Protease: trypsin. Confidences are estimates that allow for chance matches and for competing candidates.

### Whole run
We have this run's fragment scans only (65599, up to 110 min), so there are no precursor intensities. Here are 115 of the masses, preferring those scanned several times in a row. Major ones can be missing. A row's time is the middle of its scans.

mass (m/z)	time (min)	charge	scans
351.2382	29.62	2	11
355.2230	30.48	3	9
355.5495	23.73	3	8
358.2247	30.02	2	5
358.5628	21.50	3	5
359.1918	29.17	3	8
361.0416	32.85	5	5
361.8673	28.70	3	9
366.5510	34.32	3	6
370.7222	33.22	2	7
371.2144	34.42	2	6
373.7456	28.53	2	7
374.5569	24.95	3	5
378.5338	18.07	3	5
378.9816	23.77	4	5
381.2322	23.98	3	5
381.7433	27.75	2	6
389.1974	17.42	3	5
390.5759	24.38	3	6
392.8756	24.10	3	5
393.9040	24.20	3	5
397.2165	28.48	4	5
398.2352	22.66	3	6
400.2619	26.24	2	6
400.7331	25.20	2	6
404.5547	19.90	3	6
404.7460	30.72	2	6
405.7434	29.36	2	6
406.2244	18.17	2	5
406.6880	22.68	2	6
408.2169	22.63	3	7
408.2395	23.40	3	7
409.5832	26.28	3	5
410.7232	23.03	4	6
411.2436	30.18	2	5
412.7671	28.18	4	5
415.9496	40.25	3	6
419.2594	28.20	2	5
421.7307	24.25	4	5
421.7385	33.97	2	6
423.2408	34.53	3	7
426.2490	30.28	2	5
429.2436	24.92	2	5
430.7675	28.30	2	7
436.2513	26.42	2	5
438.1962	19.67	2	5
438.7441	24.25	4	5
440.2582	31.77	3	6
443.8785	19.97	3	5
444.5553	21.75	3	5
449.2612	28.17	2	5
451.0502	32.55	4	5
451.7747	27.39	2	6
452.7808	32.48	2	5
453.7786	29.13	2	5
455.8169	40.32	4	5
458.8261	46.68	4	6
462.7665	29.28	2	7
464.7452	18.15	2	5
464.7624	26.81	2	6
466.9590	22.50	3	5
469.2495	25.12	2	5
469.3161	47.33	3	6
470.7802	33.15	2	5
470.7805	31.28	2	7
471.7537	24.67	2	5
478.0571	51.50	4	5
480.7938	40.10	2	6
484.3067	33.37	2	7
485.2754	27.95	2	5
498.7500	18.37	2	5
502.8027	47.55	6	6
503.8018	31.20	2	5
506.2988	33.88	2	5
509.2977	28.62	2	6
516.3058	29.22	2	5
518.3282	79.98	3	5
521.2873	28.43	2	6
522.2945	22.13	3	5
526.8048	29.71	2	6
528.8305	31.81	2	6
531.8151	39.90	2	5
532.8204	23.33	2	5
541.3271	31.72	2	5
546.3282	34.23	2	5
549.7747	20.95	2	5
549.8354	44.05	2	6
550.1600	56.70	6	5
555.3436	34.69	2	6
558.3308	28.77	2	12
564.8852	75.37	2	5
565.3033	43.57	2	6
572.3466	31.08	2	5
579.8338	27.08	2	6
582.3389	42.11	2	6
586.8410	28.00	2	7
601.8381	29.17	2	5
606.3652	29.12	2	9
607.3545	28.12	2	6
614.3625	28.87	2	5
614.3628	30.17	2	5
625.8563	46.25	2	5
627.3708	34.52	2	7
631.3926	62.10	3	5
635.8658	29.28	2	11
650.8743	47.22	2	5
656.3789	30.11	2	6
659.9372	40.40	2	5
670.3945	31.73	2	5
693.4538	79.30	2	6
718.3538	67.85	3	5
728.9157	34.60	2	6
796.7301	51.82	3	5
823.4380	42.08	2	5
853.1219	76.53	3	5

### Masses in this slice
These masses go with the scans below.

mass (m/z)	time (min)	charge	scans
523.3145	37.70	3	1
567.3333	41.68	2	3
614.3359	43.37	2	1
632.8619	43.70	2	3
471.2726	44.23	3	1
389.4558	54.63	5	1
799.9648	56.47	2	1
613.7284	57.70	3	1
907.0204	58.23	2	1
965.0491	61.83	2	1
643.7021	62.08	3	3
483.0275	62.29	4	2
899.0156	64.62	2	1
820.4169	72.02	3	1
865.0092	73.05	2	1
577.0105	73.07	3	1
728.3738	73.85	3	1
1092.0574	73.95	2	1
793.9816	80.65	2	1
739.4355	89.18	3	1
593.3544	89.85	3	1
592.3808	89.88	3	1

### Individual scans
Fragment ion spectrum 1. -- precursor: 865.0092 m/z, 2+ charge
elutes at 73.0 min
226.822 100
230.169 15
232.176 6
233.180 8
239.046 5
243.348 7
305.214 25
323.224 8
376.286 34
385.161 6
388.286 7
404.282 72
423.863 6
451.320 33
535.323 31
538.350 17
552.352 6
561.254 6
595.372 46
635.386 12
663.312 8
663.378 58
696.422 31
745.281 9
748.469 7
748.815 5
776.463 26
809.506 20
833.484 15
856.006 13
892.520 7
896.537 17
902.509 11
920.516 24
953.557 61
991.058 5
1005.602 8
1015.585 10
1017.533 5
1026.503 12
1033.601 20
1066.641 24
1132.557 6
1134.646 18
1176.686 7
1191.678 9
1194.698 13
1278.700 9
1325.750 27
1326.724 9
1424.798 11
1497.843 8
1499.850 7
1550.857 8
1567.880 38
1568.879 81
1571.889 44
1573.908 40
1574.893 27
Sequence: [+304.2071]-VMQLGSLTGSK[+304.2071] 99%
Marked peaks:
226.822 100 [n/a]
230.169 15 [n/a]
232.176 6 [n/a]
233.180 8 [n/a]
239.046 5 [n/a]
243.348 7 [n/a]
305.214 25 [intact tag]
323.224 8 [n/a]
376.286 34 [a1]
385.161 6 [n/a]
388.286 7 [n/a]
404.282 72 [b1]
423.863 6 [n/a]
451.320 33 [y1]
535.323 31 [b2]
538.350 17 [y2]
552.352 6 [n/a]
561.254 6 [n/a]
595.372 46 [y3]
635.386 12 [a3]
663.312 8 [n/a]
663.378 58 [b3]
696.422 31 [y4]
745.281 9 [n/a]
748.469 7 [a4]
748.815 5 [n/a]
776.463 26 [b4]
809.506 20 [y5]
833.484 15 [b5]
856.006 13 [precursor-H2O++]
892.520 7 [a6]
896.537 17 [y6]
902.509 11 [b6-H2O]
920.516 24 [b6]
953.557 61 [y7]
991.058 5 [n/a]
1005.602 8 [a7]
1015.585 10 [b7-H2O]
1017.533 5 [n/a]
1026.503 12 [n/a]
1033.601 20 [b7]
1066.641 24 [y8]
1132.557 6 [n/a]
1134.646 18 [b8]
1176.686 7 [y9-H2O]
1191.678 9 [b9]
1194.698 13 [y9]
1278.700 9 [b10]
1325.750 27 [y10]
1326.724 9 [n/a]
1424.798 11 [n/a]
1497.843 8 [n/a]
1499.850 7 [n/a]
1550.857 8 [n/a]
1567.880 38 [n/a]
1568.879 81 [n/a]
1571.889 44 [n/a]
1573.908 40 [n/a]
1574.893 27 [n/a]

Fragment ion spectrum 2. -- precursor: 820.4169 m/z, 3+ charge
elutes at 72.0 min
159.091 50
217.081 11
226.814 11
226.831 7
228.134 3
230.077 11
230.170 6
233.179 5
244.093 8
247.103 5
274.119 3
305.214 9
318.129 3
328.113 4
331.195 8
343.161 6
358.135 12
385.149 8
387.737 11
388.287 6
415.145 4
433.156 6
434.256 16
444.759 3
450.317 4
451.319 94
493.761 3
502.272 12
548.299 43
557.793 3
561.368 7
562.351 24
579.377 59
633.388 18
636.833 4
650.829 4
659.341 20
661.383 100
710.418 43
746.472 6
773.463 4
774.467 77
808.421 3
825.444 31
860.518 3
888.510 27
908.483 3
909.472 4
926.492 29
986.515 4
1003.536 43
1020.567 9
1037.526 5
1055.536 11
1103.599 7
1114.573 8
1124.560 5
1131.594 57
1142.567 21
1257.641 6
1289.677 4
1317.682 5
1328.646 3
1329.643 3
Sequence: [+304.2071]-ENLLNDQWSETDMQK[+304.2071] 99%
Marked peaks:
159.091 50 [imm W]
217.081 11 [int SE]
226.814 11 [n/a]
226.831 7 [n/a]
228.134 3 [int NL]
230.077 11 [int ND]
230.170 6 [n/a]
233.179 5 [n/a]
244.093 8 [int DQ]
247.103 5 [n/a]
274.119 3 [int WS]
305.214 9 [intact tag]
318.129 3 [int SET]
328.113 4 [n/a]
331.195 8 [n/a]
343.161 6 [int LND]
358.135 12 [int NDQ]
385.149 8 [n/a]
387.737 11 [n/a]
388.287 6 [n/a]
415.145 4 [n/a]
433.156 6 [int SETD]
434.256 16 [b1]
444.759 3 [n/a]
450.317 4 [n/a]
451.319 94 [y1]
493.761 3 [n/a]
502.272 12 [n/a]
548.299 43 [b2]
557.793 3 [n/a]
561.368 7 [y2-H2O]
562.351 24 [y2-NH3]
579.377 59 [y2]
633.388 18 [a3]
636.833 4 [n/a]
650.829 4 [n/a]
659.341 20 [n/a]
661.383 100 [b3]
710.418 43 [y3]
746.472 6 [a4]
773.463 4 [n/a]
774.467 77 [b4]
808.421 3 [y4-NH3]
825.444 31 [y4]
860.518 3 [a5]
888.510 27 [b5]
908.483 3 [y5-H2O]
909.472 4 [y5-NH3]
926.492 29 [y5]
986.515 4 [b6-NH3]
1003.536 43 [b6]
1020.567 9 [n/a]
1037.526 5 [y6-H2O]
1055.536 11 [y6]
1103.599 7 [a7]
1114.573 8 [b7-NH3]
1124.560 5 [y7-H2O]
1131.594 57 [b7]
1142.567 21 [y7]
1257.641 6 [n/a]
1289.677 4 [a8]
1317.682 5 [b8]
1328.646 3 [y8]
1329.643 3 [y8 M+1]

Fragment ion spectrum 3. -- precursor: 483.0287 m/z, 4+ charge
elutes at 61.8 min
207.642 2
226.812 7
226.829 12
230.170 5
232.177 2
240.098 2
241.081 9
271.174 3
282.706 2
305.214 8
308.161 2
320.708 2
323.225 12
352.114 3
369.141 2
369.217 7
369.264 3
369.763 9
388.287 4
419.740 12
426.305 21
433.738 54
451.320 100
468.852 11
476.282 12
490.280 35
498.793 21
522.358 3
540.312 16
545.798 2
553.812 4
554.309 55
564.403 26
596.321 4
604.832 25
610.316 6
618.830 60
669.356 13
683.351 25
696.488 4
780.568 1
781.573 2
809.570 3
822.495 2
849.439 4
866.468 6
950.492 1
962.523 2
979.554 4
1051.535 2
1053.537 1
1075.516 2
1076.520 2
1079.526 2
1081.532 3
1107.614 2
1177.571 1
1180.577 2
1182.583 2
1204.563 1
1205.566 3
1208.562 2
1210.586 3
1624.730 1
Sequence: [+304.2071]-RFEEIQEEIK[+304.2071] 99%
Marked peaks:
207.642 2 [n/a]
226.812 7 [n/a]
226.829 12 [n/a]
230.170 5 [n/a]
232.177 2 [n/a]
240.098 2 [n/a]
241.081 9 [n/a]
271.174 3 [n/a]
282.706 2 [y2++]
305.214 8 [intact tag]
308.161 2 [n/a]
320.708 2 [n/a]
323.225 12 [n/a]
352.114 3 [n/a]
369.141 2 [n/a]
369.217 7 [b3++]
369.264 3 [n/a]
369.763 9 [n/a]
388.287 4 [n/a]
419.740 12 [n/a]
426.305 21 [n/a]
433.738 54 [b4++]
451.320 100 [y1]
468.852 11 [n/a]
476.282 12 [n/a]
490.280 35 [b5++]
498.793 21 [n/a]
522.358 3 [n/a]
540.312 16 [n/a]
545.798 2 [b6-NH3++]
553.812 4 [n/a]
554.309 55 [b6++]
564.403 26 [y2]
596.321 4 [n/a]
604.832 25 [n/a]
610.316 6 [b7-NH3++]
618.830 60 [b7++]
669.356 13 [n/a]
683.351 25 [b8++]
696.488 4 [n/a]
780.568 1 [n/a]
781.573 2 [n/a]
809.570 3 [n/a]
822.495 2 [y4]
849.439 4 [b4-NH3]
866.468 6 [b4]
950.492 1 [n/a]
962.523 2 [b5-NH3]
979.554 4 [b5]
1051.535 2 [n/a]
1053.537 1 [n/a]
1075.516 2 [n/a]
1076.520 2 [n/a]
1079.526 2 [n/a]
1081.532 3 [n/a]
1107.614 2 [b6]
1177.571 1 [n/a]
1180.577 2 [n/a]
1182.583 2 [n/a]
1204.563 1 [n/a]
1205.566 3 [n/a]
1208.562 2 [n/a]
1210.586 3 [n/a]
1624.730 1 [n/a]

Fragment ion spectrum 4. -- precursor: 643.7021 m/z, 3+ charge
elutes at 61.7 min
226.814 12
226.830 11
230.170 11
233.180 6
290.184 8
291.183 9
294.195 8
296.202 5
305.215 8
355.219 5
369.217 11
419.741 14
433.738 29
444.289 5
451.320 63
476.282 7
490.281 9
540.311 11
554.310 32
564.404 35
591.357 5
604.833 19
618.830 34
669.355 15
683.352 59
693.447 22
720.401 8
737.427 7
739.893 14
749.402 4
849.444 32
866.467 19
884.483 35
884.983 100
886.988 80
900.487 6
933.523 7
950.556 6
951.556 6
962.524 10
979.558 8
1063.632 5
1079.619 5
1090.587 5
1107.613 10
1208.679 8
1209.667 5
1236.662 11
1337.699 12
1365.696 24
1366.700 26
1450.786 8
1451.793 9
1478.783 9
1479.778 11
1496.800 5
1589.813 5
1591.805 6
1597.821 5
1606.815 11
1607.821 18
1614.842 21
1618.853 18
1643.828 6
The same neutral mass as scan 3, at another charge and at about the same time. The peaks in common include scan 3's b5, b5++, b6, b6++, b7++, b8++, y1 and y2.
Sequence: [+304.2071]-RFEEIQEEIK[+304.2071] 99%
Marked peaks:
226.814 12 [n/a]
226.830 11 [n/a]
230.170 11 [n/a]
233.180 6 [n/a]
290.184 8 [n/a]
291.183 9 [n/a]
294.195 8 [n/a]
296.202 5 [n/a]
305.215 8 [intact tag]
355.219 5 [n/a]
369.217 11 [b3++]
419.741 14 [n/a]
433.738 29 [b4++]
444.289 5 [n/a]
451.320 63 [y1]
476.282 7 [n/a]
490.281 9 [b5++]
540.311 11 [n/a]
554.310 32 [b6++]
564.404 35 [y2]
591.357 5 [b2-NH3]
604.833 19 [n/a]
618.830 34 [b7++]
669.355 15 [n/a]
683.352 59 [b8++]
693.447 22 [y3]
720.401 8 [b3-NH3]
737.427 7 [b3]
739.893 14 [b9++]
749.402 4 [n/a]
849.444 32 [b4-NH3]
866.467 19 [b4]
884.483 35 [n/a]
884.983 100 [n/a]
886.988 80 [n/a]
900.487 6 [n/a]
933.523 7 [y5-NH3]
950.556 6 [y5]
951.556 6 [a5]
962.524 10 [b5-NH3]
979.558 8 [b5]
1063.632 5 [y6]
1079.619 5 [a6]
1090.587 5 [b6-NH3]
1107.613 10 [b6]
1208.679 8 [n/a]
1209.667 5 [n/a]
1236.662 11 [b7]
1337.699 12 [a8]
1365.696 24 [b8]
1366.700 26 [b8 M+1]
1450.786 8 [y9-H2O]
1451.793 9 [y9-H2O M+1]
1478.783 9 [b9]
1479.778 11 [b9 M+1]
1496.800 5 [n/a]
1589.813 5 [n/a]
1591.805 6 [n/a]
1597.821 5 [n/a]
1606.815 11 [n/a]
1607.821 18 [n/a]
1614.842 21 [n/a]
1618.853 18 [n/a]
1643.828 6 [n/a]

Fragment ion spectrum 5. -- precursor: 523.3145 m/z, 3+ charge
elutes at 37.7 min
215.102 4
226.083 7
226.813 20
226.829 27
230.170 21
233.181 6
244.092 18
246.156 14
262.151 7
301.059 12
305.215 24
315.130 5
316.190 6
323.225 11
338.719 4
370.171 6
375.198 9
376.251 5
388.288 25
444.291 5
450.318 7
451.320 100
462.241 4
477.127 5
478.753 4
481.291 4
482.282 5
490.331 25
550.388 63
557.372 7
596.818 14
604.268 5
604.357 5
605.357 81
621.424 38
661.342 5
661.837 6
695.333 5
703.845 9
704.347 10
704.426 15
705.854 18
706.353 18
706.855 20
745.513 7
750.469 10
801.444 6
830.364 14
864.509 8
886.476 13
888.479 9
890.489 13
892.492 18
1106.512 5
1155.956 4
Sequence: GK[+304.2071]DVNEAVK[+304.2071] 99%
Marked peaks:
215.102 4 [int DV]
226.083 7 [int NE-H2O]
226.813 20 [n/a]
226.829 27 [n/a]
230.170 21 [n/a]
233.181 6 [n/a]
244.092 18 [int NE]
246.156 14 [n/a]
262.151 7 [n/a]
301.059 12 [n/a]
305.215 24 [intact tag]
315.130 5 [int NEA]
316.190 6 [n/a]
323.225 11 [n/a]
338.719 4 [n/a]
370.171 6 [n/a]
375.198 9 [n/a]
376.251 5 [n/a]
388.288 25 [n/a]
444.291 5 [n/a]
450.318 7 [n/a]
451.320 100 [y1]
462.241 4 [n/a]
477.127 5 [n/a]
478.753 4 [n/a]
481.291 4 [n/a]
482.282 5 [n/a]
490.331 25 [b2]
550.388 63 [y2]
557.372 7 [n/a]
596.818 14 [n/a]
604.268 5 [n/a]
604.357 5 [n/a]
605.357 81 [b3]
621.424 38 [y3]
661.342 5 [n/a]
661.837 6 [n/a]
695.333 5 [n/a]
703.845 9 [n/a]
704.347 10 [n/a]
704.426 15 [b4]
705.854 18 [n/a]
706.353 18 [n/a]
706.855 20 [n/a]
745.513 7 [n/a]
750.469 10 [y4]
801.444 6 [b5-NH3]
830.364 14 [n/a]
864.509 8 [y5]
886.476 13 [n/a]
888.479 9 [n/a]
890.489 13 [n/a]
892.492 18 [n/a]
1106.512 5 [n/a]
1155.956 4 [n/a]

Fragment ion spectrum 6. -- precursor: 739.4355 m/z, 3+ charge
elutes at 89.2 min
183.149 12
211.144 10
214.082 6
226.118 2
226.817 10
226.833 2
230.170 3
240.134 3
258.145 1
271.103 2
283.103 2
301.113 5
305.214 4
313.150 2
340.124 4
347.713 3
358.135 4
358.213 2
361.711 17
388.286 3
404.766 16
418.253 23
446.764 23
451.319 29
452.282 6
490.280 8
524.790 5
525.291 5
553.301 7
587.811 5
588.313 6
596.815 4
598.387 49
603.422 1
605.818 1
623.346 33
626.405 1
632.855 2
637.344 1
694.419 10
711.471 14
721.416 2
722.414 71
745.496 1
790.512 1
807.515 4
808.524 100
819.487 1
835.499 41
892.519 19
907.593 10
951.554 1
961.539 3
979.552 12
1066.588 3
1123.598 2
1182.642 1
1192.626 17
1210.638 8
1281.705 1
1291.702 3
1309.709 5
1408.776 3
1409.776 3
Sequence: [+304.2071]-FGNVLGSSGSVVPLFK[+304.2071] 99%
Marked peaks:
183.149 12 [int PL-CO]
211.144 10 [int PL]
214.082 6 [n/a]
226.118 2 [n/a]
226.817 10 [n/a]
226.833 2 [n/a]
230.170 3 [n/a]
240.134 3 [int LGS-H2O]
258.145 1 [int LGS]
271.103 2 [n/a]
283.103 2 [n/a]
301.113 5 [n/a]
305.214 4 [intact tag]
313.150 2 [n/a]
340.124 4 [n/a]
347.713 3 [n/a]
358.135 4 [n/a]
358.213 2 [int PLF]
361.711 17 [n/a]
388.286 3 [n/a]
404.766 16 [y4++]
418.253 23 [n/a]
446.764 23 [n/a]
451.319 29 [y1]
452.282 6 [b1]
490.280 8 [n/a]
524.790 5 [n/a]
525.291 5 [n/a]
553.301 7 [n/a]
587.811 5 [n/a]
588.313 6 [n/a]
596.815 4 [n/a]
598.387 49 [y2]
603.422 1 [n/a]
605.818 1 [n/a]
623.346 33 [b3]
626.405 1 [n/a]
632.855 2 [n/a]
637.344 1 [n/a]
694.419 10 [a4]
711.471 14 [y3]
721.416 2 [n/a]
722.414 71 [b4]
745.496 1 [n/a]
790.512 1 [y4-H2O]
807.515 4 [n/a]
808.524 100 [y4]
819.487 1 [n/a]
835.499 41 [b5]
892.519 19 [b6]
907.593 10 [y5]
951.554 1 [a7]
961.539 3 [b7-H2O]
979.552 12 [b7]
1066.588 3 [b8]
1123.598 2 [b9]
1182.642 1 [a10]
1192.626 17 [b10-H2O]
1210.638 8 [b10]
1281.705 1 [a11]
1291.702 3 [b11-H2O]
1309.709 5 [b11]
1408.776 3 [b12]
1409.776 3 [b12 M+1]

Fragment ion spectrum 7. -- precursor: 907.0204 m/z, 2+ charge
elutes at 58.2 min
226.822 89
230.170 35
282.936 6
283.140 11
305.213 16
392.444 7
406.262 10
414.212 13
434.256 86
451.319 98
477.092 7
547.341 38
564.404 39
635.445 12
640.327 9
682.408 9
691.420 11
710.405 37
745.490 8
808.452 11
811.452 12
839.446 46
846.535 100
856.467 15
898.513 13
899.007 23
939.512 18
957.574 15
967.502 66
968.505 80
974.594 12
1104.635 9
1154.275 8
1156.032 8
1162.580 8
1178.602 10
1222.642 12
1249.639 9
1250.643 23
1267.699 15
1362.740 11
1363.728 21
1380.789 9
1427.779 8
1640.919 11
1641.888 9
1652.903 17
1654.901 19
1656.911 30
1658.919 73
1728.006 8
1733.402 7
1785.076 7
Sequence: [+304.2071]-EIYEQPNAIK[+304.2071] 99%
Marked peaks:
226.822 89 [n/a]
230.170 35 [n/a]
282.936 6 [n/a]
283.140 11 [int PNA]
305.213 16 [intact tag]
392.444 7 [n/a]
406.262 10 [a1]
414.212 13 [n/a]
434.256 86 [b1]
451.319 98 [y1]
477.092 7 [n/a]
547.341 38 [b2]
564.404 39 [y2]
635.445 12 [y3]
640.327 9 [n/a]
682.408 9 [a3]
691.420 11 [n/a]
710.405 37 [b3]
745.490 8 [n/a]
808.452 11 [n/a]
811.452 12 [a4]
839.446 46 [b4]
846.535 100 [y5]
856.467 15 [n/a]
898.513 13 [precursor-NH3++]
899.007 23 [precursor-NH3++ M+1]
939.512 18 [a5]
957.574 15 [y6-NH3]
967.502 66 [b5]
968.505 80 [b5 M+1]
974.594 12 [y6]
1104.635 9 [n/a]
1154.275 8 [n/a]
1156.032 8 [n/a]
1162.580 8 [n/a]
1178.602 10 [b7]
1222.642 12 [n/a]
1249.639 9 [b8]
1250.643 23 [n/a]
1267.699 15 [n/a]
1362.740 11 [n/a]
1363.728 21 [n/a]
1380.789 9 [n/a]
1427.779 8 [n/a]
1640.919 11 [n/a]
1641.888 9 [n/a]
1652.903 17 [n/a]
1654.901 19 [n/a]
1656.911 30 [n/a]
1658.919 73 [n/a]
1728.006 8 [n/a]
1733.402 7 [n/a]
1785.076 7 [n/a]

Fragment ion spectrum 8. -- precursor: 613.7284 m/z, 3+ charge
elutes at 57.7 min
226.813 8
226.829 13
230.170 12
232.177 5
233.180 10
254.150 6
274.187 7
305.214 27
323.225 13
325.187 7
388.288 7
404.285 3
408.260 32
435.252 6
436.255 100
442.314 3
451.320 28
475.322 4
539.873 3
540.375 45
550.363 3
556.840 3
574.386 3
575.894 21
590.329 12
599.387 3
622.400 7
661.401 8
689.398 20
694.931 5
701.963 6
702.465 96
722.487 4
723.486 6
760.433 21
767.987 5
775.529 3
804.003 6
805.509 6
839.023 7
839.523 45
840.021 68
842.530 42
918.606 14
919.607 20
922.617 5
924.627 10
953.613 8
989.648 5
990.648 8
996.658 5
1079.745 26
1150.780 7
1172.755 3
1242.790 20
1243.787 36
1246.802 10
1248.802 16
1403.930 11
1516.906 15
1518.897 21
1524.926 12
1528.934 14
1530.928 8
Sequence: [+304.2071]-MPGVAPVK[+304.2071]K[+304.2071] 99%
Marked peaks:
226.813 8 [n/a]
226.829 13 [n/a]
230.170 12 [n/a]
232.177 5 [n/a]
233.180 10 [n/a]
254.150 6 [int PGV]
274.187 7 [n/a]
305.214 27 [intact tag]
323.225 13 [n/a]
325.187 7 [int PGVA]
388.288 7 [n/a]
404.285 3 [n/a]
408.260 32 [a1]
435.252 6 [n/a]
436.255 100 [b1]
442.314 3 [y2++]
451.320 28 [y1]
475.322 4 [n/a]
539.873 3 [n/a]
540.375 45 [y4++]
550.363 3 [n/a]
556.840 3 [n/a]
574.386 3 [n/a]
575.894 21 [y5++]
590.329 12 [b3]
599.387 3 [n/a]
622.400 7 [n/a]
661.401 8 [a4]
689.398 20 [b4]
694.931 5 [b8++]
701.963 6 [n/a]
702.465 96 [y8++]
722.487 4 [n/a]
723.486 6 [n/a]
760.433 21 [b5]
767.987 5 [n/a]
775.529 3 [n/a]
804.003 6 [n/a]
805.509 6 [n/a]
839.023 7 [n/a]
839.523 45 [n/a]
840.021 68 [n/a]
842.530 42 [n/a]
918.606 14 [n/a]
919.607 20 [n/a]
922.617 5 [n/a]
924.627 10 [n/a]
953.613 8 [n/a]
989.648 5 [n/a]
990.648 8 [n/a]
996.658 5 [n/a]
1079.745 26 [y4]
1150.780 7 [y5]
1172.755 3 [n/a]
1242.790 20 [n/a]
1243.787 36 [n/a]
1246.802 10 [n/a]
1248.802 16 [n/a]
1403.930 11 [y8]
1516.906 15 [n/a]
1518.897 21 [n/a]
1524.926 12 [n/a]
1528.934 14 [n/a]
1530.928 8 [n/a]

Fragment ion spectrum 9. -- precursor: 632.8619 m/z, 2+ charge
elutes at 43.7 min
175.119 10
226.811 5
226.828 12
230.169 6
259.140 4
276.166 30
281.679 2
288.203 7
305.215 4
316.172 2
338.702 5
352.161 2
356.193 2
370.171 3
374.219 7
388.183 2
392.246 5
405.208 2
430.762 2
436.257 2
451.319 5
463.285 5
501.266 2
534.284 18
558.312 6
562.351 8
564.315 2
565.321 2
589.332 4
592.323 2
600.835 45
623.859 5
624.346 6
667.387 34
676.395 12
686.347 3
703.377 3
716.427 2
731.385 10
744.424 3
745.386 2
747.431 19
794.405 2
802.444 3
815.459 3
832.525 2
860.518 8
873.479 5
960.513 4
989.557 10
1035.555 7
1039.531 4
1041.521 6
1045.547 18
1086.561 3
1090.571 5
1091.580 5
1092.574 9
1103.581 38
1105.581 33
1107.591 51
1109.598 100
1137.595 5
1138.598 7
Sequence: [+304.2071]-SAVNAIETR 99%
Marked peaks:
175.119 10 [y1]
226.811 5 [n/a]
226.828 12 [n/a]
230.169 6 [n/a]
259.140 4 [y2-NH3]
276.166 30 [y2]
281.679 2 [n/a]
288.203 7 [n/a]
305.215 4 [intact tag]
316.172 2 [n/a]
338.702 5 [n/a]
352.161 2 [n/a]
356.193 2 [int AVNA]
370.171 3 [n/a]
374.219 7 [n/a]
388.183 2 [y3-NH3]
392.246 5 [b1]
405.208 2 [y3]
430.762 2 [n/a]
436.257 2 [n/a]
451.319 5 [n/a]
463.285 5 [b2]
501.266 2 [y4-NH3]
534.284 18 [n/a]
558.312 6 [n/a]
562.351 8 [b3]
564.315 2 [n/a]
565.321 2 [n/a]
589.332 4 [y5]
592.323 2 [n/a]
600.835 45 [n/a]
623.859 5 [precursor-H2O++]
624.346 6 [precursor-NH3++]
667.387 34 [n/a]
676.395 12 [b4]
686.347 3 [y6-NH3]
703.377 3 [y6]
716.427 2 [n/a]
731.385 10 [n/a]
744.424 3 [n/a]
745.386 2 [n/a]
747.431 19 [b5]
794.405 2 [n/a]
802.444 3 [y7]
815.459 3 [n/a]
832.525 2 [a6]
860.518 8 [b6]
873.479 5 [y8]
960.513 4 [n/a]
989.557 10 [b7]
1035.555 7 [n/a]
1039.531 4 [n/a]
1041.521 6 [n/a]
1045.547 18 [n/a]
1086.561 3 [n/a]
1090.571 5 [n/a]
1091.580 5 [n/a]
1092.574 9 [n/a]
1103.581 38 [n/a]
1105.581 33 [n/a]
1107.591 51 [n/a]
1109.598 100 [n/a]
1137.595 5 [n/a]
1138.598 7 [n/a]

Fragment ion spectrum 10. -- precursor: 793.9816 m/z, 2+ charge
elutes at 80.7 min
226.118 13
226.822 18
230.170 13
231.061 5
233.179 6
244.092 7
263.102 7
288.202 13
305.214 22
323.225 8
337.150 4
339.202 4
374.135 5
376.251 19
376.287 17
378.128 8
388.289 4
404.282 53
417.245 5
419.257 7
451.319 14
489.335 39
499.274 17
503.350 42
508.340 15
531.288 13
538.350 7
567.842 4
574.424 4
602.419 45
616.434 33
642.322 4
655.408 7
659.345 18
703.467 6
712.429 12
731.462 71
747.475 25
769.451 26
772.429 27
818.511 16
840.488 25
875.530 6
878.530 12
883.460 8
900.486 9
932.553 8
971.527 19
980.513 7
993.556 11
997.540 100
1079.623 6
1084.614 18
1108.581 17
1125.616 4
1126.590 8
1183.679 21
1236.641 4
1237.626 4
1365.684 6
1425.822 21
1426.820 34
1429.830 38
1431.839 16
Sequence: [+304.2071]-VVLMAGGFGK[+304.2071] 99%
Marked peaks:
226.118 13 [n/a]
226.822 18 [n/a]
230.170 13 [n/a]
231.061 5 [n/a]
233.179 6 [n/a]
244.092 7 [n/a]
263.102 7 [n/a]
288.202 13 [n/a]
305.214 22 [intact tag]
323.225 8 [n/a]
337.150 4 [n/a]
339.202 4 [n/a]
374.135 5 [n/a]
376.251 19 [n/a]
376.287 17 [a1]
378.128 8 [n/a]
388.289 4 [n/a]
404.282 53 [b1]
417.245 5 [n/a]
419.257 7 [n/a]
451.319 14 [y1]
489.335 39 [n/a]
499.274 17 [n/a]
503.350 42 [b2]
508.340 15 [y2]
531.288 13 [n/a]
538.350 7 [n/a]
567.842 4 [n/a]
574.424 4 [n/a]
602.419 45 [n/a]
616.434 33 [b3]
642.322 4 [n/a]
655.408 7 [y3]
659.345 18 [n/a]
703.467 6 [n/a]
712.429 12 [y4]
731.462 71 [n/a]
747.475 25 [b4]
769.451 26 [y5]
772.429 27 [n/a]
818.511 16 [b5]
840.488 25 [y6]
875.530 6 [b6]
878.530 12 [n/a]
883.460 8 [n/a]
900.486 9 [n/a]
932.553 8 [b7]
971.527 19 [y7]
980.513 7 [n/a]
993.556 11 [n/a]
997.540 100 [n/a]
1079.623 6 [b8]
1084.614 18 [y8]
1108.581 17 [n/a]
1125.616 4 [n/a]
1126.590 8 [n/a]
1183.679 21 [y9]
1236.641 4 [n/a]
1237.626 4 [n/a]
1365.684 6 [n/a]
1425.822 21 [n/a]
1426.820 34 [n/a]
1429.830 38 [n/a]
1431.839 16 [n/a]

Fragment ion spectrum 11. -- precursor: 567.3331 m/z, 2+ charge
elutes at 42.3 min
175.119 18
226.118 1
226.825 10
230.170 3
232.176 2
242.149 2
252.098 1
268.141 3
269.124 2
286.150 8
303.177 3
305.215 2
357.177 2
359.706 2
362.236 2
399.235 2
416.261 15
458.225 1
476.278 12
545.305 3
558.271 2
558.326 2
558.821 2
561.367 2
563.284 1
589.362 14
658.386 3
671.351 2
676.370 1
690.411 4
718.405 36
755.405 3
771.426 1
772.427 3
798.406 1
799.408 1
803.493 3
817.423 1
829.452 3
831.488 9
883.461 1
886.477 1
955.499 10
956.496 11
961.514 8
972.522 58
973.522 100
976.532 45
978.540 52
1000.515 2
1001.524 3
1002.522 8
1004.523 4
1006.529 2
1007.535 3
Sequence: [+304.2071]-GNLEIQR 99%
Marked peaks:
175.119 18 [y1]
226.118 1 [n/a]
226.825 10 [n/a]
230.170 3 [n/a]
232.176 2 [n/a]
242.149 2 [n/a]
252.098 1 [n/a]
268.141 3 [n/a]
269.124 2 [n/a]
286.150 8 [y2-NH3]
303.177 3 [y2]
305.215 2 [intact tag]
357.177 2 [int NLE]
359.706 2 [n/a]
362.236 2 [b1]
399.235 2 [y3-NH3]
416.261 15 [y3]
458.225 1 [n/a]
476.278 12 [b2]
545.305 3 [y4]
558.271 2 [n/a]
558.326 2 [precursor-H2O++]
558.821 2 [precursor-NH3++]
561.367 2 [a3]
563.284 1 [n/a]
589.362 14 [b3]
658.386 3 [y5]
671.351 2 [n/a]
676.370 1 [n/a]
690.411 4 [a4]
718.405 36 [b4]
755.405 3 [y6-NH3]
771.426 1 [n/a]
772.427 3 [y6]
798.406 1 [n/a]
799.408 1 [n/a]
803.493 3 [a5]
817.423 1 [n/a]
829.452 3 [n/a]
831.488 9 [b5]
883.461 1 [n/a]
886.477 1 [n/a]
955.499 10 [n/a]
956.496 11 [n/a]
961.514 8 [n/a]
972.522 58 [n/a]
973.522 100 [n/a]
976.532 45 [n/a]
978.540 52 [n/a]
1000.515 2 [n/a]
1001.524 3 [n/a]
1002.522 8 [n/a]
1004.523 4 [n/a]
1006.529 2 [n/a]
1007.535 3 [n/a]

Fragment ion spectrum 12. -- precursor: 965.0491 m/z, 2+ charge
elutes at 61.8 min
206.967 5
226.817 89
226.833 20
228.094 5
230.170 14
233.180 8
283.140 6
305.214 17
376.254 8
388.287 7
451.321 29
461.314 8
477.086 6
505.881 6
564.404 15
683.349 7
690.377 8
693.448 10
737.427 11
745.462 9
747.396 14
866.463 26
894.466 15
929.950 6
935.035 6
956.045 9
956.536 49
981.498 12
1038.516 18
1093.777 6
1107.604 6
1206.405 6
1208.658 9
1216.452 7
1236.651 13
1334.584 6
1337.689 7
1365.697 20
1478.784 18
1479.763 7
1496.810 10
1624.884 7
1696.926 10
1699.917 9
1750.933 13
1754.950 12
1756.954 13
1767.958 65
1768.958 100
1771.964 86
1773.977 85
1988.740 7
Same neutral mass as scan 4, at another charge and at about the same time. Recurring here: scan 4's b6, b7, b8, b8++, b9, y1, y2 and y3.
Sequence: [+304.2071]-RFEEIQEEIK[+304.2071] 99%
Marked peaks:
206.967 5 [n/a]
226.817 89 [n/a]
226.833 20 [n/a]
228.094 5 [n/a]
230.170 14 [n/a]
233.180 8 [n/a]
283.140 6 [n/a]
305.214 17 [intact tag]
376.254 8 [n/a]
388.287 7 [n/a]
451.321 29 [y1]
461.314 8 [b1]
477.086 6 [n/a]
505.881 6 [n/a]
564.404 15 [y2]
683.349 7 [b8++]
690.377 8 [n/a]
693.448 10 [y3]
737.427 11 [b3]
745.462 9 [n/a]
747.396 14 [n/a]
866.463 26 [b4]
894.466 15 [n/a]
929.950 6 [n/a]
935.035 6 [n/a]
956.045 9 [precursor-H2O++]
956.536 49 [precursor-NH3++]
981.498 12 [n/a]
1038.516 18 [n/a]
1093.777 6 [n/a]
1107.604 6 [b6]
1206.405 6 [n/a]
1208.658 9 [a7]
1216.452 7 [n/a]
1236.651 13 [b7]
1334.584 6 [n/a]
1337.689 7 [n/a]
1365.697 20 [b8]
1478.784 18 [b9]
1479.763 7 [n/a]
1496.810 10 [n/a]
1624.884 7 [n/a]
1696.926 10 [n/a]
1699.917 9 [n/a]
1750.933 13 [n/a]
1754.950 12 [n/a]
1756.954 13 [n/a]
1767.958 65 [n/a]
1768.958 100 [n/a]
1771.964 86 [n/a]
1773.977 85 [n/a]
1988.740 7 [n/a]

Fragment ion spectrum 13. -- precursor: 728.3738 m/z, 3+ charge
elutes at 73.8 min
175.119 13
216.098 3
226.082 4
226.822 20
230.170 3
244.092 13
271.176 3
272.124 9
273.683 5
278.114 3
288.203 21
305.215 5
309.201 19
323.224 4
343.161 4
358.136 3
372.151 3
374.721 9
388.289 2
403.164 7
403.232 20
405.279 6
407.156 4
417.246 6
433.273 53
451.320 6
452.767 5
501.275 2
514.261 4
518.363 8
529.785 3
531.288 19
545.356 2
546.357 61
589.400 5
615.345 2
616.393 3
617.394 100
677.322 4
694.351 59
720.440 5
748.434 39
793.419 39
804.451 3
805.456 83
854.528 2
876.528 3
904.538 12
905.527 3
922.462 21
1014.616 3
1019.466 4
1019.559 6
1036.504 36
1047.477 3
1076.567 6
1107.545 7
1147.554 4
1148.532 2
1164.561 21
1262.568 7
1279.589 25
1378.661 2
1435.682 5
Sequence: [+304.2071]-QIAMGVDGANEVYNEIR 99%
Marked peaks:
175.119 13 [y1]
216.098 3 [int NE-CO]
226.082 4 [int NE-H2O]
226.822 20 [n/a]
230.170 3 [n/a]
244.092 13 [int NE]
271.176 3 [y2-NH3]
272.124 9 [int GVD]
273.683 5 [n/a]
278.114 3 [int YN]
288.203 21 [y2]
305.215 5 [intact tag]
309.201 19 [n/a]
323.224 4 [n/a]
343.161 4 [int NEV]
358.136 3 [int DGAN]
372.151 3 [int GANE]
374.721 9 [n/a]
388.289 2 [n/a]
403.164 7 [int MGVD]
403.232 20 [n/a]
405.279 6 [a1]
407.156 4 [int YNE]
417.246 6 [y3]
433.273 53 [b1]
451.320 6 [n/a]
452.767 5 [n/a]
501.275 2 [n/a]
514.261 4 [y4-NH3]
518.363 8 [a2]
529.785 3 [n/a]
531.288 19 [y4]
545.356 2 [n/a]
546.357 61 [b2]
589.400 5 [a3]
615.345 2 [n/a]
616.393 3 [n/a]
617.394 100 [b3]
677.322 4 [y5-NH3]
694.351 59 [y5]
720.440 5 [a4]
748.434 39 [b4]
793.419 39 [y6]
804.451 3 [n/a]
805.456 83 [b5]
854.528 2 [n/a]
876.528 3 [n/a]
904.538 12 [n/a]
905.527 3 [n/a]
922.462 21 [y7]
1014.616 3 [n/a]
1019.466 4 [n/a]
1019.559 6 [b7]
1036.504 36 [y8]
1047.477 3 [n/a]
1076.567 6 [b8]
1107.545 7 [y9]
1147.554 4 [n/a]
1148.532 2 [n/a]
1164.561 21 [y10]
1262.568 7 [y11-NH3]
1279.589 25 [y11]
1378.661 2 [y12]
1435.682 5 [y13]

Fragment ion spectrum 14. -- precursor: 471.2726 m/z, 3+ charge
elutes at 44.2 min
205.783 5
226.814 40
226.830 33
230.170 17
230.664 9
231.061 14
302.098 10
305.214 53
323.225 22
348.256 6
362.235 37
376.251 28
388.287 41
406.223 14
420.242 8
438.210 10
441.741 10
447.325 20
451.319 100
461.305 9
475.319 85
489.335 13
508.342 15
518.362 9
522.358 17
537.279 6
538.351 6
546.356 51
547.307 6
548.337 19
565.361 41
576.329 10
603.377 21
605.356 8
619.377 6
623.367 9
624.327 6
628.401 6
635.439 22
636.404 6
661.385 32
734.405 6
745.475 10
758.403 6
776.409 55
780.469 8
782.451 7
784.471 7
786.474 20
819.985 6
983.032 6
Sequence: [+304.2071]-GLADDANK[+304.2071] 99%
Marked peaks:
205.783 5 [n/a]
226.814 40 [n/a]
226.830 33 [n/a]
230.170 17 [n/a]
230.664 9 [n/a]
231.061 14 [int DD]
302.098 10 [int ADD]
305.214 53 [intact tag]
323.225 22 [n/a]
348.256 6 [n/a]
362.235 37 [b1]
376.251 28 [n/a]
388.287 41 [n/a]
406.223 14 [n/a]
420.242 8 [n/a]
438.210 10 [n/a]
441.741 10 [n/a]
447.325 20 [a2]
451.319 100 [y1]
461.305 9 [n/a]
475.319 85 [b2]
489.335 13 [n/a]
508.342 15 [n/a]
518.362 9 [a3]
522.358 17 [n/a]
537.279 6 [n/a]
538.351 6 [n/a]
546.356 51 [b3]
547.307 6 [n/a]
548.337 19 [y2-NH3]
565.361 41 [y2]
576.329 10 [n/a]
603.377 21 [n/a]
605.356 8 [n/a]
619.377 6 [y3-NH3]
623.367 9 [n/a]
624.327 6 [n/a]
628.401 6 [n/a]
635.439 22 [n/a]
636.404 6 [y3]
661.385 32 [b4]
734.405 6 [y4-NH3]
745.475 10 [n/a]
758.403 6 [b5-H2O]
776.409 55 [b5]
780.469 8 [n/a]
782.451 7 [n/a]
784.471 7 [n/a]
786.474 20 [n/a]
819.985 6 [n/a]
983.032 6 [n/a]

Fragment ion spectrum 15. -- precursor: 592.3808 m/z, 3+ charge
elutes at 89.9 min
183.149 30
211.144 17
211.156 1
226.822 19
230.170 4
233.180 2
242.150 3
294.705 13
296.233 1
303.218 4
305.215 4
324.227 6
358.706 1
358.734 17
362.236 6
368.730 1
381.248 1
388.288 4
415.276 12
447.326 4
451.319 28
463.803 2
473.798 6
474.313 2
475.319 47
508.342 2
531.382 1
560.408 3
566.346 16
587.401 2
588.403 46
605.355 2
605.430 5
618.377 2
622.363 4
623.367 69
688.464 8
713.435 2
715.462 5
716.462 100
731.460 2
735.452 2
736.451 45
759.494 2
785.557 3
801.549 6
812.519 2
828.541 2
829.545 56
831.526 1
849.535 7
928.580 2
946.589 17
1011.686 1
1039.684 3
Sequence: [+304.2071]-GLLQLPILGDK[+304.2071] 99%
Marked peaks:
183.149 30 [int LP-CO]
211.144 17 [int LP]
211.156 1 [n/a]
226.822 19 [n/a]
230.170 4 [n/a]
233.180 2 [n/a]
242.150 3 [int LQ]
294.705 13 [n/a]
296.233 1 [n/a]
303.218 4 [n/a]
305.215 4 [intact tag]
324.227 6 [int LPI]
358.706 1 [n/a]
358.734 17 [n/a]
362.236 6 [b1]
368.730 1 [y4++]
381.248 1 [int PILG]
388.288 4 [n/a]
415.276 12 [n/a]
447.326 4 [a2]
451.319 28 [y1]
463.803 2 [n/a]
473.798 6 [y6++]
474.313 2 [n/a]
475.319 47 [b2]
508.342 2 [n/a]
531.382 1 [n/a]
560.408 3 [a3]
566.346 16 [y2]
587.401 2 [n/a]
588.403 46 [b3]
605.355 2 [y3-H2O]
605.430 5 [n/a]
618.377 2 [n/a]
622.363 4 [n/a]
623.367 69 [y3]
688.464 8 [a4]
713.435 2 [n/a]
715.462 5 [n/a]
716.462 100 [b4]
731.460 2 [n/a]
735.452 2 [n/a]
736.451 45 [y4]
759.494 2 [n/a]
785.557 3 [n/a]
801.549 6 [a5]
812.519 2 [b5-NH3]
828.541 2 [n/a]
829.545 56 [b5]
831.526 1 [y5-H2O]
849.535 7 [y5]
928.580 2 [y6-H2O]
946.589 17 [y6]
1011.686 1 [a7]
1039.684 3 [b7]

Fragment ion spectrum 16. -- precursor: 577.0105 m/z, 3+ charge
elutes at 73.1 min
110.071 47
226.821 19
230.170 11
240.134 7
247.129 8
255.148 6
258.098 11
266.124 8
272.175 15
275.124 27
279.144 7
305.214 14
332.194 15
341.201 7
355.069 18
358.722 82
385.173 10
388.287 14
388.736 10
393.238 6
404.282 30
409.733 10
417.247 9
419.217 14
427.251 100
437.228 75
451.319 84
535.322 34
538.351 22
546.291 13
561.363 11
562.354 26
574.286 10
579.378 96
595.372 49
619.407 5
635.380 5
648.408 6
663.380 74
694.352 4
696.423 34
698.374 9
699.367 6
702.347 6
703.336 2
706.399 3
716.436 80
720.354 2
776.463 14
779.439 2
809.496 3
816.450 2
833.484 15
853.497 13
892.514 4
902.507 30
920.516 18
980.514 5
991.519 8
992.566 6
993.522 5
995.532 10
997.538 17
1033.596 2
Same neutral mass as scan 1, at another charge and at about the same time. Shared peaks include scan 1's b5, b6, b7, y1, y2, y3, y4 and y5.
Sequence: [+304.2071]-VMQLGSLTGSK[+304.2071] 99%
Marked peaks:
110.071 47 [n/a]
226.821 19 [n/a]
230.170 11 [n/a]
240.134 7 [n/a]
247.129 8 [n/a]
255.148 6 [n/a]
258.098 11 [n/a]
266.124 8 [n/a]
272.175 15 [n/a]
275.124 27 [n/a]
279.144 7 [n/a]
305.214 14 [intact tag]
332.194 15 [n/a]
341.201 7 [n/a]
355.069 18 [n/a]
358.722 82 [n/a]
385.173 10 [n/a]
388.287 14 [n/a]
388.736 10 [n/a]
393.238 6 [n/a]
404.282 30 [b1]
409.733 10 [n/a]
417.247 9 [n/a]
419.217 14 [n/a]
427.251 100 [n/a]
437.228 75 [n/a]
451.319 84 [y1]
535.322 34 [b2]
538.351 22 [y2]
546.291 13 [n/a]
561.363 11 [n/a]
562.354 26 [n/a]
574.286 10 [n/a]
579.378 96 [n/a]
595.372 49 [y3]
619.407 5 [n/a]
635.380 5 [a3]
648.408 6 [n/a]
663.380 74 [b3]
694.352 4 [n/a]
696.423 34 [y4]
698.374 9 [n/a]
699.367 6 [n/a]
702.347 6 [n/a]
703.336 2 [n/a]
706.399 3 [n/a]
716.436 80 [n/a]
720.354 2 [n/a]
776.463 14 [b4]
779.439 2 [n/a]
809.496 3 [y5]
816.450 2 [n/a]
833.484 15 [b5]
853.497 13 [n/a]
892.514 4 [n/a]
902.507 30 [b6-H2O]
920.516 18 [b6]
980.514 5 [n/a]
991.519 8 [n/a]
992.566 6 [n/a]
993.522 5 [n/a]
995.532 10 [n/a]
997.538 17 [n/a]
1033.596 2 [b7]

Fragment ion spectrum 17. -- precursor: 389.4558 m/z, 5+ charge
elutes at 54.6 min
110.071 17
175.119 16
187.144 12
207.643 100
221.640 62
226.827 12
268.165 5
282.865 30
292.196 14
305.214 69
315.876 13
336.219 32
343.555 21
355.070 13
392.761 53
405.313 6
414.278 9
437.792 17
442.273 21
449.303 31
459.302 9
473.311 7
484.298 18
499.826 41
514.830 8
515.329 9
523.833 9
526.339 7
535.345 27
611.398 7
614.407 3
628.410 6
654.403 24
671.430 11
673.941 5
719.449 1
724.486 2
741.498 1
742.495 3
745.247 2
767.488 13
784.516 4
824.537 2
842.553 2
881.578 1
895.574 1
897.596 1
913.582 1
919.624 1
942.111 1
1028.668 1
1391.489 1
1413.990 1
Sequence: [+304.2071]-HK[+304.2071]ATLLGLGLRR 99%
Marked peaks:
110.071 17 [imm H]
175.119 16 [y1]
187.144 12 [n/a]
207.643 100 [n/a]
221.640 62 [b1++]
226.827 12 [n/a]
268.165 5 [n/a]
282.865 30 [n/a]
292.196 14 [b2+++]
305.214 69 [intact tag]
315.876 13 [b3+++]
336.219 32 [y6++]
343.555 21 [n/a]
355.070 13 [n/a]
392.761 53 [y7++]
405.313 6 [n/a]
414.278 9 [a1]
437.792 17 [b2++]
442.273 21 [b1]
449.303 31 [y8++]
459.302 9 [n/a]
473.311 7 [b3++]
484.298 18 [y4-NH3]
499.826 41 [y9++]
514.830 8 [b4-H2O++]
515.329 9 [b4-H2O++ M+1]
523.833 9 [b4++]
526.339 7 [y10-H2O++]
535.345 27 [y10++]
611.398 7 [n/a]
614.407 3 [y5]
628.410 6 [b6-NH3++]
654.403 24 [y6-NH3]
671.430 11 [y6]
673.941 5 [n/a]
719.449 1 [n/a]
724.486 2 [n/a]
741.498 1 [n/a]
742.495 3 [y11-H2O++]
745.247 2 [n/a]
767.488 13 [y7-NH3]
784.516 4 [y7]
824.537 2 [n/a]
842.553 2 [n/a]
881.578 1 [n/a]
895.574 1 [n/a]
897.596 1 [y8]
913.582 1 [n/a]
919.624 1 [n/a]
942.111 1 [n/a]
1028.668 1 [n/a]
1391.489 1 [n/a]
1413.990 1 [n/a]

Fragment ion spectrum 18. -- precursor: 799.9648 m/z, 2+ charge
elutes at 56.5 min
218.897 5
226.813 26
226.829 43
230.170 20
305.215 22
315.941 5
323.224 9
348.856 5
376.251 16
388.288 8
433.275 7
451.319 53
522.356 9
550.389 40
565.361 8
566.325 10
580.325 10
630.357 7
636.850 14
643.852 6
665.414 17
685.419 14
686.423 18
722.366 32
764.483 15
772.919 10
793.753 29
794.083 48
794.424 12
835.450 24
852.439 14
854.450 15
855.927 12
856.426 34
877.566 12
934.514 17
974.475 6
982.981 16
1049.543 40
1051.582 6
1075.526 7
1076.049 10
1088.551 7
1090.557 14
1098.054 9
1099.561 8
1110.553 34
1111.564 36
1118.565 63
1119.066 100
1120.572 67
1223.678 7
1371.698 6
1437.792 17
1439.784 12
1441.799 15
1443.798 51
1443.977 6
Sequence: [+304.2071]-AGSSDIVDVK[+304.2071] 99%
Marked peaks:
218.897 5 [n/a]
226.813 26 [n/a]
226.829 43 [n/a]
230.170 20 [n/a]
305.215 22 [intact tag]
315.941 5 [n/a]
323.224 9 [n/a]
348.856 5 [n/a]
376.251 16 [b1]
388.288 8 [n/a]
433.275 7 [b2]
451.319 53 [y1]
522.356 9 [n/a]
550.389 40 [y2]
565.361 8 [n/a]
566.325 10 [n/a]
580.325 10 [n/a]
630.357 7 [n/a]
636.850 14 [n/a]
643.852 6 [n/a]
665.414 17 [y3]
685.419 14 [n/a]
686.423 18 [n/a]
722.366 32 [b5]
764.483 15 [y4]
772.919 10 [n/a]
793.753 29 [n/a]
794.083 48 [n/a]
794.424 12 [n/a]
835.450 24 [b6]
852.439 14 [n/a]
854.450 15 [n/a]
855.927 12 [n/a]
856.426 34 [n/a]
877.566 12 [y5]
934.514 17 [b7]
974.475 6 [n/a]
982.981 16 [n/a]
1049.543 40 [b8]
1051.582 6 [n/a]
1075.526 7 [n/a]
1076.049 10 [n/a]
1088.551 7 [n/a]
1090.557 14 [n/a]
1098.054 9 [n/a]
1099.561 8 [n/a]
1110.553 34 [n/a]
1111.564 36 [n/a]
1118.565 63 [n/a]
1119.066 100 [n/a]
1120.572 67 [n/a]
1223.678 7 [y9]
1371.698 6 [n/a]
1437.792 17 [n/a]
1439.784 12 [n/a]
1441.799 15 [n/a]
1443.798 51 [n/a]
1443.977 6 [n/a]

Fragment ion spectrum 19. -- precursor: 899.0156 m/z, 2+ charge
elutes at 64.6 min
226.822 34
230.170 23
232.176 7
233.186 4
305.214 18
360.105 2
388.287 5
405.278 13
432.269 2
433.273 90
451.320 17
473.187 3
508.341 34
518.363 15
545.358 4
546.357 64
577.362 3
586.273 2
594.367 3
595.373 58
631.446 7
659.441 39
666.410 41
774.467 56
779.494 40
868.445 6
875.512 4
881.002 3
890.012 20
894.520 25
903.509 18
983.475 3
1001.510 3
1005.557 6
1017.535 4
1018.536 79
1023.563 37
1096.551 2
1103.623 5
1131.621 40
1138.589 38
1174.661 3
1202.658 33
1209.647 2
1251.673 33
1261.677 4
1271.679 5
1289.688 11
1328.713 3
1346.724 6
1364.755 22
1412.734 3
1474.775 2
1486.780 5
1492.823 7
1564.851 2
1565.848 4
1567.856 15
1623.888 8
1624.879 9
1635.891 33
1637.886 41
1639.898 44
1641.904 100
Sequence: [+304.2071]-QIIDEDLASGK[+304.2071] 99%
Marked peaks:
226.822 34 [n/a]
230.170 23 [n/a]
232.176 7 [n/a]
233.186 4 [n/a]
305.214 18 [intact tag]
360.105 2 [int DED]
388.287 5 [n/a]
405.278 13 [a1]
432.269 2 [n/a]
433.273 90 [b1]
451.320 17 [y1]
473.187 3 [int IDED]
508.341 34 [y2]
518.363 15 [a2]
545.358 4 [n/a]
546.357 64 [b2]
577.362 3 [y3-H2O]
586.273 2 [n/a]
594.367 3 [n/a]
595.373 58 [y3]
631.446 7 [a3]
659.441 39 [b3]
666.410 41 [y4]
774.467 56 [b4]
779.494 40 [y5]
868.445 6 [n/a]
875.512 4 [a5]
881.002 3 [n/a]
890.012 20 [precursor-H2O++]
894.520 25 [y6]
903.509 18 [b5]
983.475 3 [n/a]
1001.510 3 [b6-NH3]
1005.557 6 [y7-H2O]
1017.535 4 [n/a]
1018.536 79 [b6]
1023.563 37 [y7]
1096.551 2 [n/a]
1103.623 5 [a7]
1131.621 40 [b7]
1138.589 38 [y8]
1174.661 3 [a8]
1202.658 33 [b8]
1209.647 2 [n/a]
1251.673 33 [y9]
1261.677 4 [n/a]
1271.679 5 [b9-H2O]
1289.688 11 [b9]
1328.713 3 [b10-H2O]
1346.724 6 [n/a]
1364.755 22 [y10]
1412.734 3 [n/a]
1474.775 2 [n/a]
1486.780 5 [n/a]
1492.823 7 [n/a]
1564.851 2 [n/a]
1565.848 4 [n/a]
1567.856 15 [n/a]
1623.888 8 [n/a]
1624.879 9 [n/a]
1635.891 33 [n/a]
1637.886 41 [n/a]
1639.898 44 [n/a]
1641.904 100 [n/a]

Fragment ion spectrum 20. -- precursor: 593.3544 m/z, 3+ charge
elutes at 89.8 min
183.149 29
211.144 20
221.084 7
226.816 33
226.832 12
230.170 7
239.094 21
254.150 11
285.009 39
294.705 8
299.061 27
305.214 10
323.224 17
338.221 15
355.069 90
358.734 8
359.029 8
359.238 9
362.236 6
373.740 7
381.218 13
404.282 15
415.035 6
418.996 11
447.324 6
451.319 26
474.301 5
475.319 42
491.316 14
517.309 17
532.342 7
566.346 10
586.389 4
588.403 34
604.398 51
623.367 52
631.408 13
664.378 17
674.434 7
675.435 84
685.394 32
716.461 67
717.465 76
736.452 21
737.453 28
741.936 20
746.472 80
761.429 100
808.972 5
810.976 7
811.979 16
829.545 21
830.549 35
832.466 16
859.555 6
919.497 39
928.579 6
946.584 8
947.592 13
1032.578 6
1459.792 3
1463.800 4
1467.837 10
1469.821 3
Sequence: [+304.2071]-VSLAALSAPFSAALR 99%
Marked peaks:
183.149 29 [n/a]
211.144 20 [n/a]
221.084 7 [n/a]
226.816 33 [n/a]
226.832 12 [n/a]
230.170 7 [n/a]
239.094 21 [n/a]
254.150 11 [n/a]
285.009 39 [n/a]
294.705 8 [n/a]
299.061 27 [n/a]
305.214 10 [intact tag]
323.224 17 [n/a]
338.221 15 [n/a]
355.069 90 [n/a]
358.734 8 [n/a]
359.029 8 [n/a]
359.238 9 [y3]
362.236 6 [n/a]
373.740 7 [n/a]
381.218 13 [y7++]
404.282 15 [b1]
415.035 6 [n/a]
418.996 11 [n/a]
447.324 6 [n/a]
451.319 26 [n/a]
474.301 5 [n/a]
475.319 42 [n/a]
491.316 14 [b2]
517.309 17 [y5]
532.342 7 [n/a]
566.346 10 [n/a]
586.389 4 [b3-H2O]
588.403 34 [n/a]
604.398 51 [b3]
623.367 52 [n/a]
631.408 13 [n/a]
664.378 17 [y6]
674.434 7 [n/a]
675.435 84 [b4]
685.394 32 [n/a]
716.461 67 [n/a]
717.465 76 [n/a]
736.452 21 [n/a]
737.453 28 [n/a]
741.936 20 [n/a]
746.472 80 [b5]
761.429 100 [y7]
808.972 5 [n/a]
810.976 7 [n/a]
811.979 16 [n/a]
829.545 21 [n/a]
830.549 35 [n/a]
832.466 16 [y8]
859.555 6 [b6]
919.497 39 [y9]
928.579 6 [b7-H2O]
946.584 8 [b7]
947.592 13 [n/a]
1032.578 6 [y10]
1459.792 3 [n/a]
1463.800 4 [n/a]
1467.837 10 [n/a]
1469.821 3 [n/a]
Likely also present: [+304.2071]-GLLQLPILGDK[+304.2071] (3+, m/z 592.38): y1 451.319, b2 475.319, y2 566.346, b3 588.403, y3 623.367, b4 716.461, y4 736.452, b5 829.545

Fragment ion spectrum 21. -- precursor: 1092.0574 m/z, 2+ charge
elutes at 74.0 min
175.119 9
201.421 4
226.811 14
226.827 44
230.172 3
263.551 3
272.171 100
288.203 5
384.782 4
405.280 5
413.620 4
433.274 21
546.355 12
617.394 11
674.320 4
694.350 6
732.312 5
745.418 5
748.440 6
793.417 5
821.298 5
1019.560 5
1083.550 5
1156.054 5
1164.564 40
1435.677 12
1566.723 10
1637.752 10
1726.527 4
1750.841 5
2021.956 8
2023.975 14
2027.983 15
The same neutral mass as scan 13, at another charge and at about the same time. The peaks in common include scan 13's b4, b7, y1, y2, y5, y6, y10 and y13.
Sequence: [+304.2071]-QIAMGVDGANEVYNEIR 99%
Marked peaks:
175.119 9 [y1]
201.421 4 [n/a]
226.811 14 [n/a]
226.827 44 [n/a]
230.172 3 [n/a]
263.551 3 [n/a]
272.171 100 [n/a]
288.203 5 [y2]
384.782 4 [n/a]
405.280 5 [a1]
413.620 4 [n/a]
433.274 21 [b1]
546.355 12 [b2]
617.394 11 [b3]
674.320 4 [n/a]
694.350 6 [y5]
732.312 5 [n/a]
745.418 5 [n/a]
748.440 6 [b4]
793.417 5 [y6]
821.298 5 [n/a]
1019.560 5 [b7]
1083.550 5 [precursor-NH3++]
1156.054 5 [n/a]
1164.564 40 [y10]
1435.677 12 [y13]
1566.723 10 [y14]
1637.752 10 [y15]
1726.527 4 [n/a]
1750.841 5 [y16]
2021.956 8 [n/a]
2023.975 14 [n/a]
2027.983 15 [n/a]

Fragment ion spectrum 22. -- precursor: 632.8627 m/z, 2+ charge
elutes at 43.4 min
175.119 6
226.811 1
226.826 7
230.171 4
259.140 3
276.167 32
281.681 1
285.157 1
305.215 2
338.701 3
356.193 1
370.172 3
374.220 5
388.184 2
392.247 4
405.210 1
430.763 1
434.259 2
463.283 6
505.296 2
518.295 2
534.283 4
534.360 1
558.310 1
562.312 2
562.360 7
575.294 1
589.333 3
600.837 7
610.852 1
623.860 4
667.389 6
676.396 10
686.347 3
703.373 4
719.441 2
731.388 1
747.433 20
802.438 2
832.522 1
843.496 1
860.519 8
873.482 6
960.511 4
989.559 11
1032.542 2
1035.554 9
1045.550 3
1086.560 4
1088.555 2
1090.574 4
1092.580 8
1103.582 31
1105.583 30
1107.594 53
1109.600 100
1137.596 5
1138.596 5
The same precursor as scan 9 and at about the same time. The peaks in common include scan 9's b7, y1, y2, y3, y5, y6, y7 and y8.
Sequence: [+304.2071]-SAVNAIETR 99%
Marked peaks:
175.119 6 [y1]
226.811 1 [n/a]
226.826 7 [n/a]
230.171 4 [n/a]
259.140 3 [y2-NH3]
276.167 32 [y2]
281.681 1 [n/a]
285.157 1 [int AVN]
305.215 2 [intact tag]
338.701 3 [n/a]
356.193 1 [int AVNA]
370.172 3 [n/a]
374.220 5 [n/a]
388.184 2 [y3-NH3]
392.247 4 [b1]
405.210 1 [y3]
430.763 1 [n/a]
434.259 2 [n/a]
463.283 6 [b2]
505.296 2 [n/a]
518.295 2 [y4]
534.283 4 [n/a]
534.360 1 [a3]
558.310 1 [n/a]
562.312 2 [n/a]
562.360 7 [n/a]
575.294 1 [n/a]
589.333 3 [y5]
600.837 7 [n/a]
610.852 1 [n/a]
623.860 4 [precursor-H2O++]
667.389 6 [n/a]
676.396 10 [b4]
686.347 3 [y6-NH3]
703.373 4 [y6]
719.441 2 [a5]
731.388 1 [n/a]
747.433 20 [b5]
802.438 2 [y7]
832.522 1 [a6]
843.496 1 [b6-NH3]
860.519 8 [b6]
873.482 6 [y8]
960.511 4 [n/a]
989.559 11 [b7]
1032.542 2 [n/a]
1035.554 9 [n/a]
1045.550 3 [n/a]
1086.560 4 [n/a]
1088.555 2 [n/a]
1090.574 4 [n/a]
1092.580 8 [n/a]
1103.582 31 [n/a]
1105.583 30 [n/a]
1107.594 53 [n/a]
1109.600 100 [n/a]
1137.596 5 [n/a]
1138.596 5 [n/a]

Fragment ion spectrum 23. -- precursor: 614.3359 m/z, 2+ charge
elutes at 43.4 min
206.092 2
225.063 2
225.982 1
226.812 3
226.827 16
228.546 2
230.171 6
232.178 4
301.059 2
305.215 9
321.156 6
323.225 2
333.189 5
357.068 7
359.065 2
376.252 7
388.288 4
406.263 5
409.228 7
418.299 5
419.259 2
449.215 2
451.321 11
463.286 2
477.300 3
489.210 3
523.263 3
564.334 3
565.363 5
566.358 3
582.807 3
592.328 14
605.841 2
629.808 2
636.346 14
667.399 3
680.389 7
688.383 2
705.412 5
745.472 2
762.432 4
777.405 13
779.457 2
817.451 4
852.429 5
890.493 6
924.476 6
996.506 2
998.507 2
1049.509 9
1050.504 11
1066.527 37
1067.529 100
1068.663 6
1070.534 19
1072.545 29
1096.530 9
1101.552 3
Sequence: [+304.2071]-ASELGQYR 99%
Marked peaks:
206.092 2 [n/a]
225.063 2 [n/a]
225.982 1 [n/a]
226.812 3 [n/a]
226.827 16 [n/a]
228.546 2 [n/a]
230.171 6 [n/a]
232.178 4 [n/a]
301.059 2 [n/a]
305.215 9 [intact tag]
321.156 6 [y2-NH3]
323.225 2 [n/a]
333.189 5 [n/a]
357.068 7 [n/a]
359.065 2 [n/a]
376.252 7 [b1]
388.288 4 [n/a]
406.263 5 [n/a]
409.228 7 [n/a]
418.299 5 [n/a]
419.259 2 [n/a]
449.215 2 [y3-NH3]
451.321 11 [n/a]
463.286 2 [b2]
477.300 3 [n/a]
489.210 3 [n/a]
523.263 3 [y4]
564.334 3 [a3]
565.363 5 [n/a]
566.358 3 [n/a]
582.807 3 [n/a]
592.328 14 [b3]
605.841 2 [n/a]
629.808 2 [n/a]
636.346 14 [y5]
667.399 3 [n/a]
680.389 7 [n/a]
688.383 2 [n/a]
705.412 5 [b4]
745.472 2 [n/a]
762.432 4 [b5]
777.405 13 [n/a]
779.457 2 [n/a]
817.451 4 [n/a]
852.429 5 [y7]
890.493 6 [b6]
924.476 6 [n/a]
996.506 2 [n/a]
998.507 2 [n/a]
1049.509 9 [n/a]
1050.504 11 [n/a]
1066.527 37 [n/a]
1067.529 100 [n/a]
1068.663 6 [n/a]
1070.534 19 [n/a]
1072.545 29 [n/a]
1096.530 9 [n/a]
1101.552 3 [n/a]

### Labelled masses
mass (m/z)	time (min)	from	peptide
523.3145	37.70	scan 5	GK[+304.2071]DVNEAVK[+304.2071]
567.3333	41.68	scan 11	[+304.2071]-GNLEIQR
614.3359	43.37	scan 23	[+304.2071]-ASELGQYR
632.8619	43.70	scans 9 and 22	[+304.2071]-SAVNAIETR
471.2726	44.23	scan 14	[+304.2071]-GLADDANK[+304.2071]
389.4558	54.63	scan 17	[+304.2071]-HK[+304.2071]ATLLGLGLRR
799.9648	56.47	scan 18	[+304.2071]-AGSSDIVDVK[+304.2071]
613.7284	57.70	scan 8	[+304.2071]-MPGVAPVK[+304.2071]K[+304.2071]
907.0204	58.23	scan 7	[+304.2071]-EIYEQPNAIK[+304.2071]
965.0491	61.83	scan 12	[+304.2071]-RFEEIQEEIK[+304.2071]
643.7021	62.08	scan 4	[+304.2071]-RFEEIQEEIK[+304.2071]
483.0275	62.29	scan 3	[+304.2071]-RFEEIQEEIK[+304.2071]
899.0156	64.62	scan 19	[+304.2071]-QIIDEDLASGK[+304.2071]
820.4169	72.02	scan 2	[+304.2071]-ENLLNDQWSETDMQK[+304.2071]
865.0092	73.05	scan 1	[+304.2071]-VMQLGSLTGSK[+304.2071]
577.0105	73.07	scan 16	[+304.2071]-VMQLGSLTGSK[+304.2071]
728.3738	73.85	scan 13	[+304.2071]-QIAMGVDGANEVYNEIR
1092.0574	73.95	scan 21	[+304.2071]-QIAMGVDGANEVYNEIR
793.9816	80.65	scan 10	[+304.2071]-VVLMAGGFGK[+304.2071]
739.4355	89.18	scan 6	[+304.2071]-FGNVLGSSGSVVPLFK[+304.2071]
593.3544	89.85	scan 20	[+304.2071]-VSLAALSAPFSAALR
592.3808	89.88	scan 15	[+304.2071]-GLLQLPILGDK[+304.2071]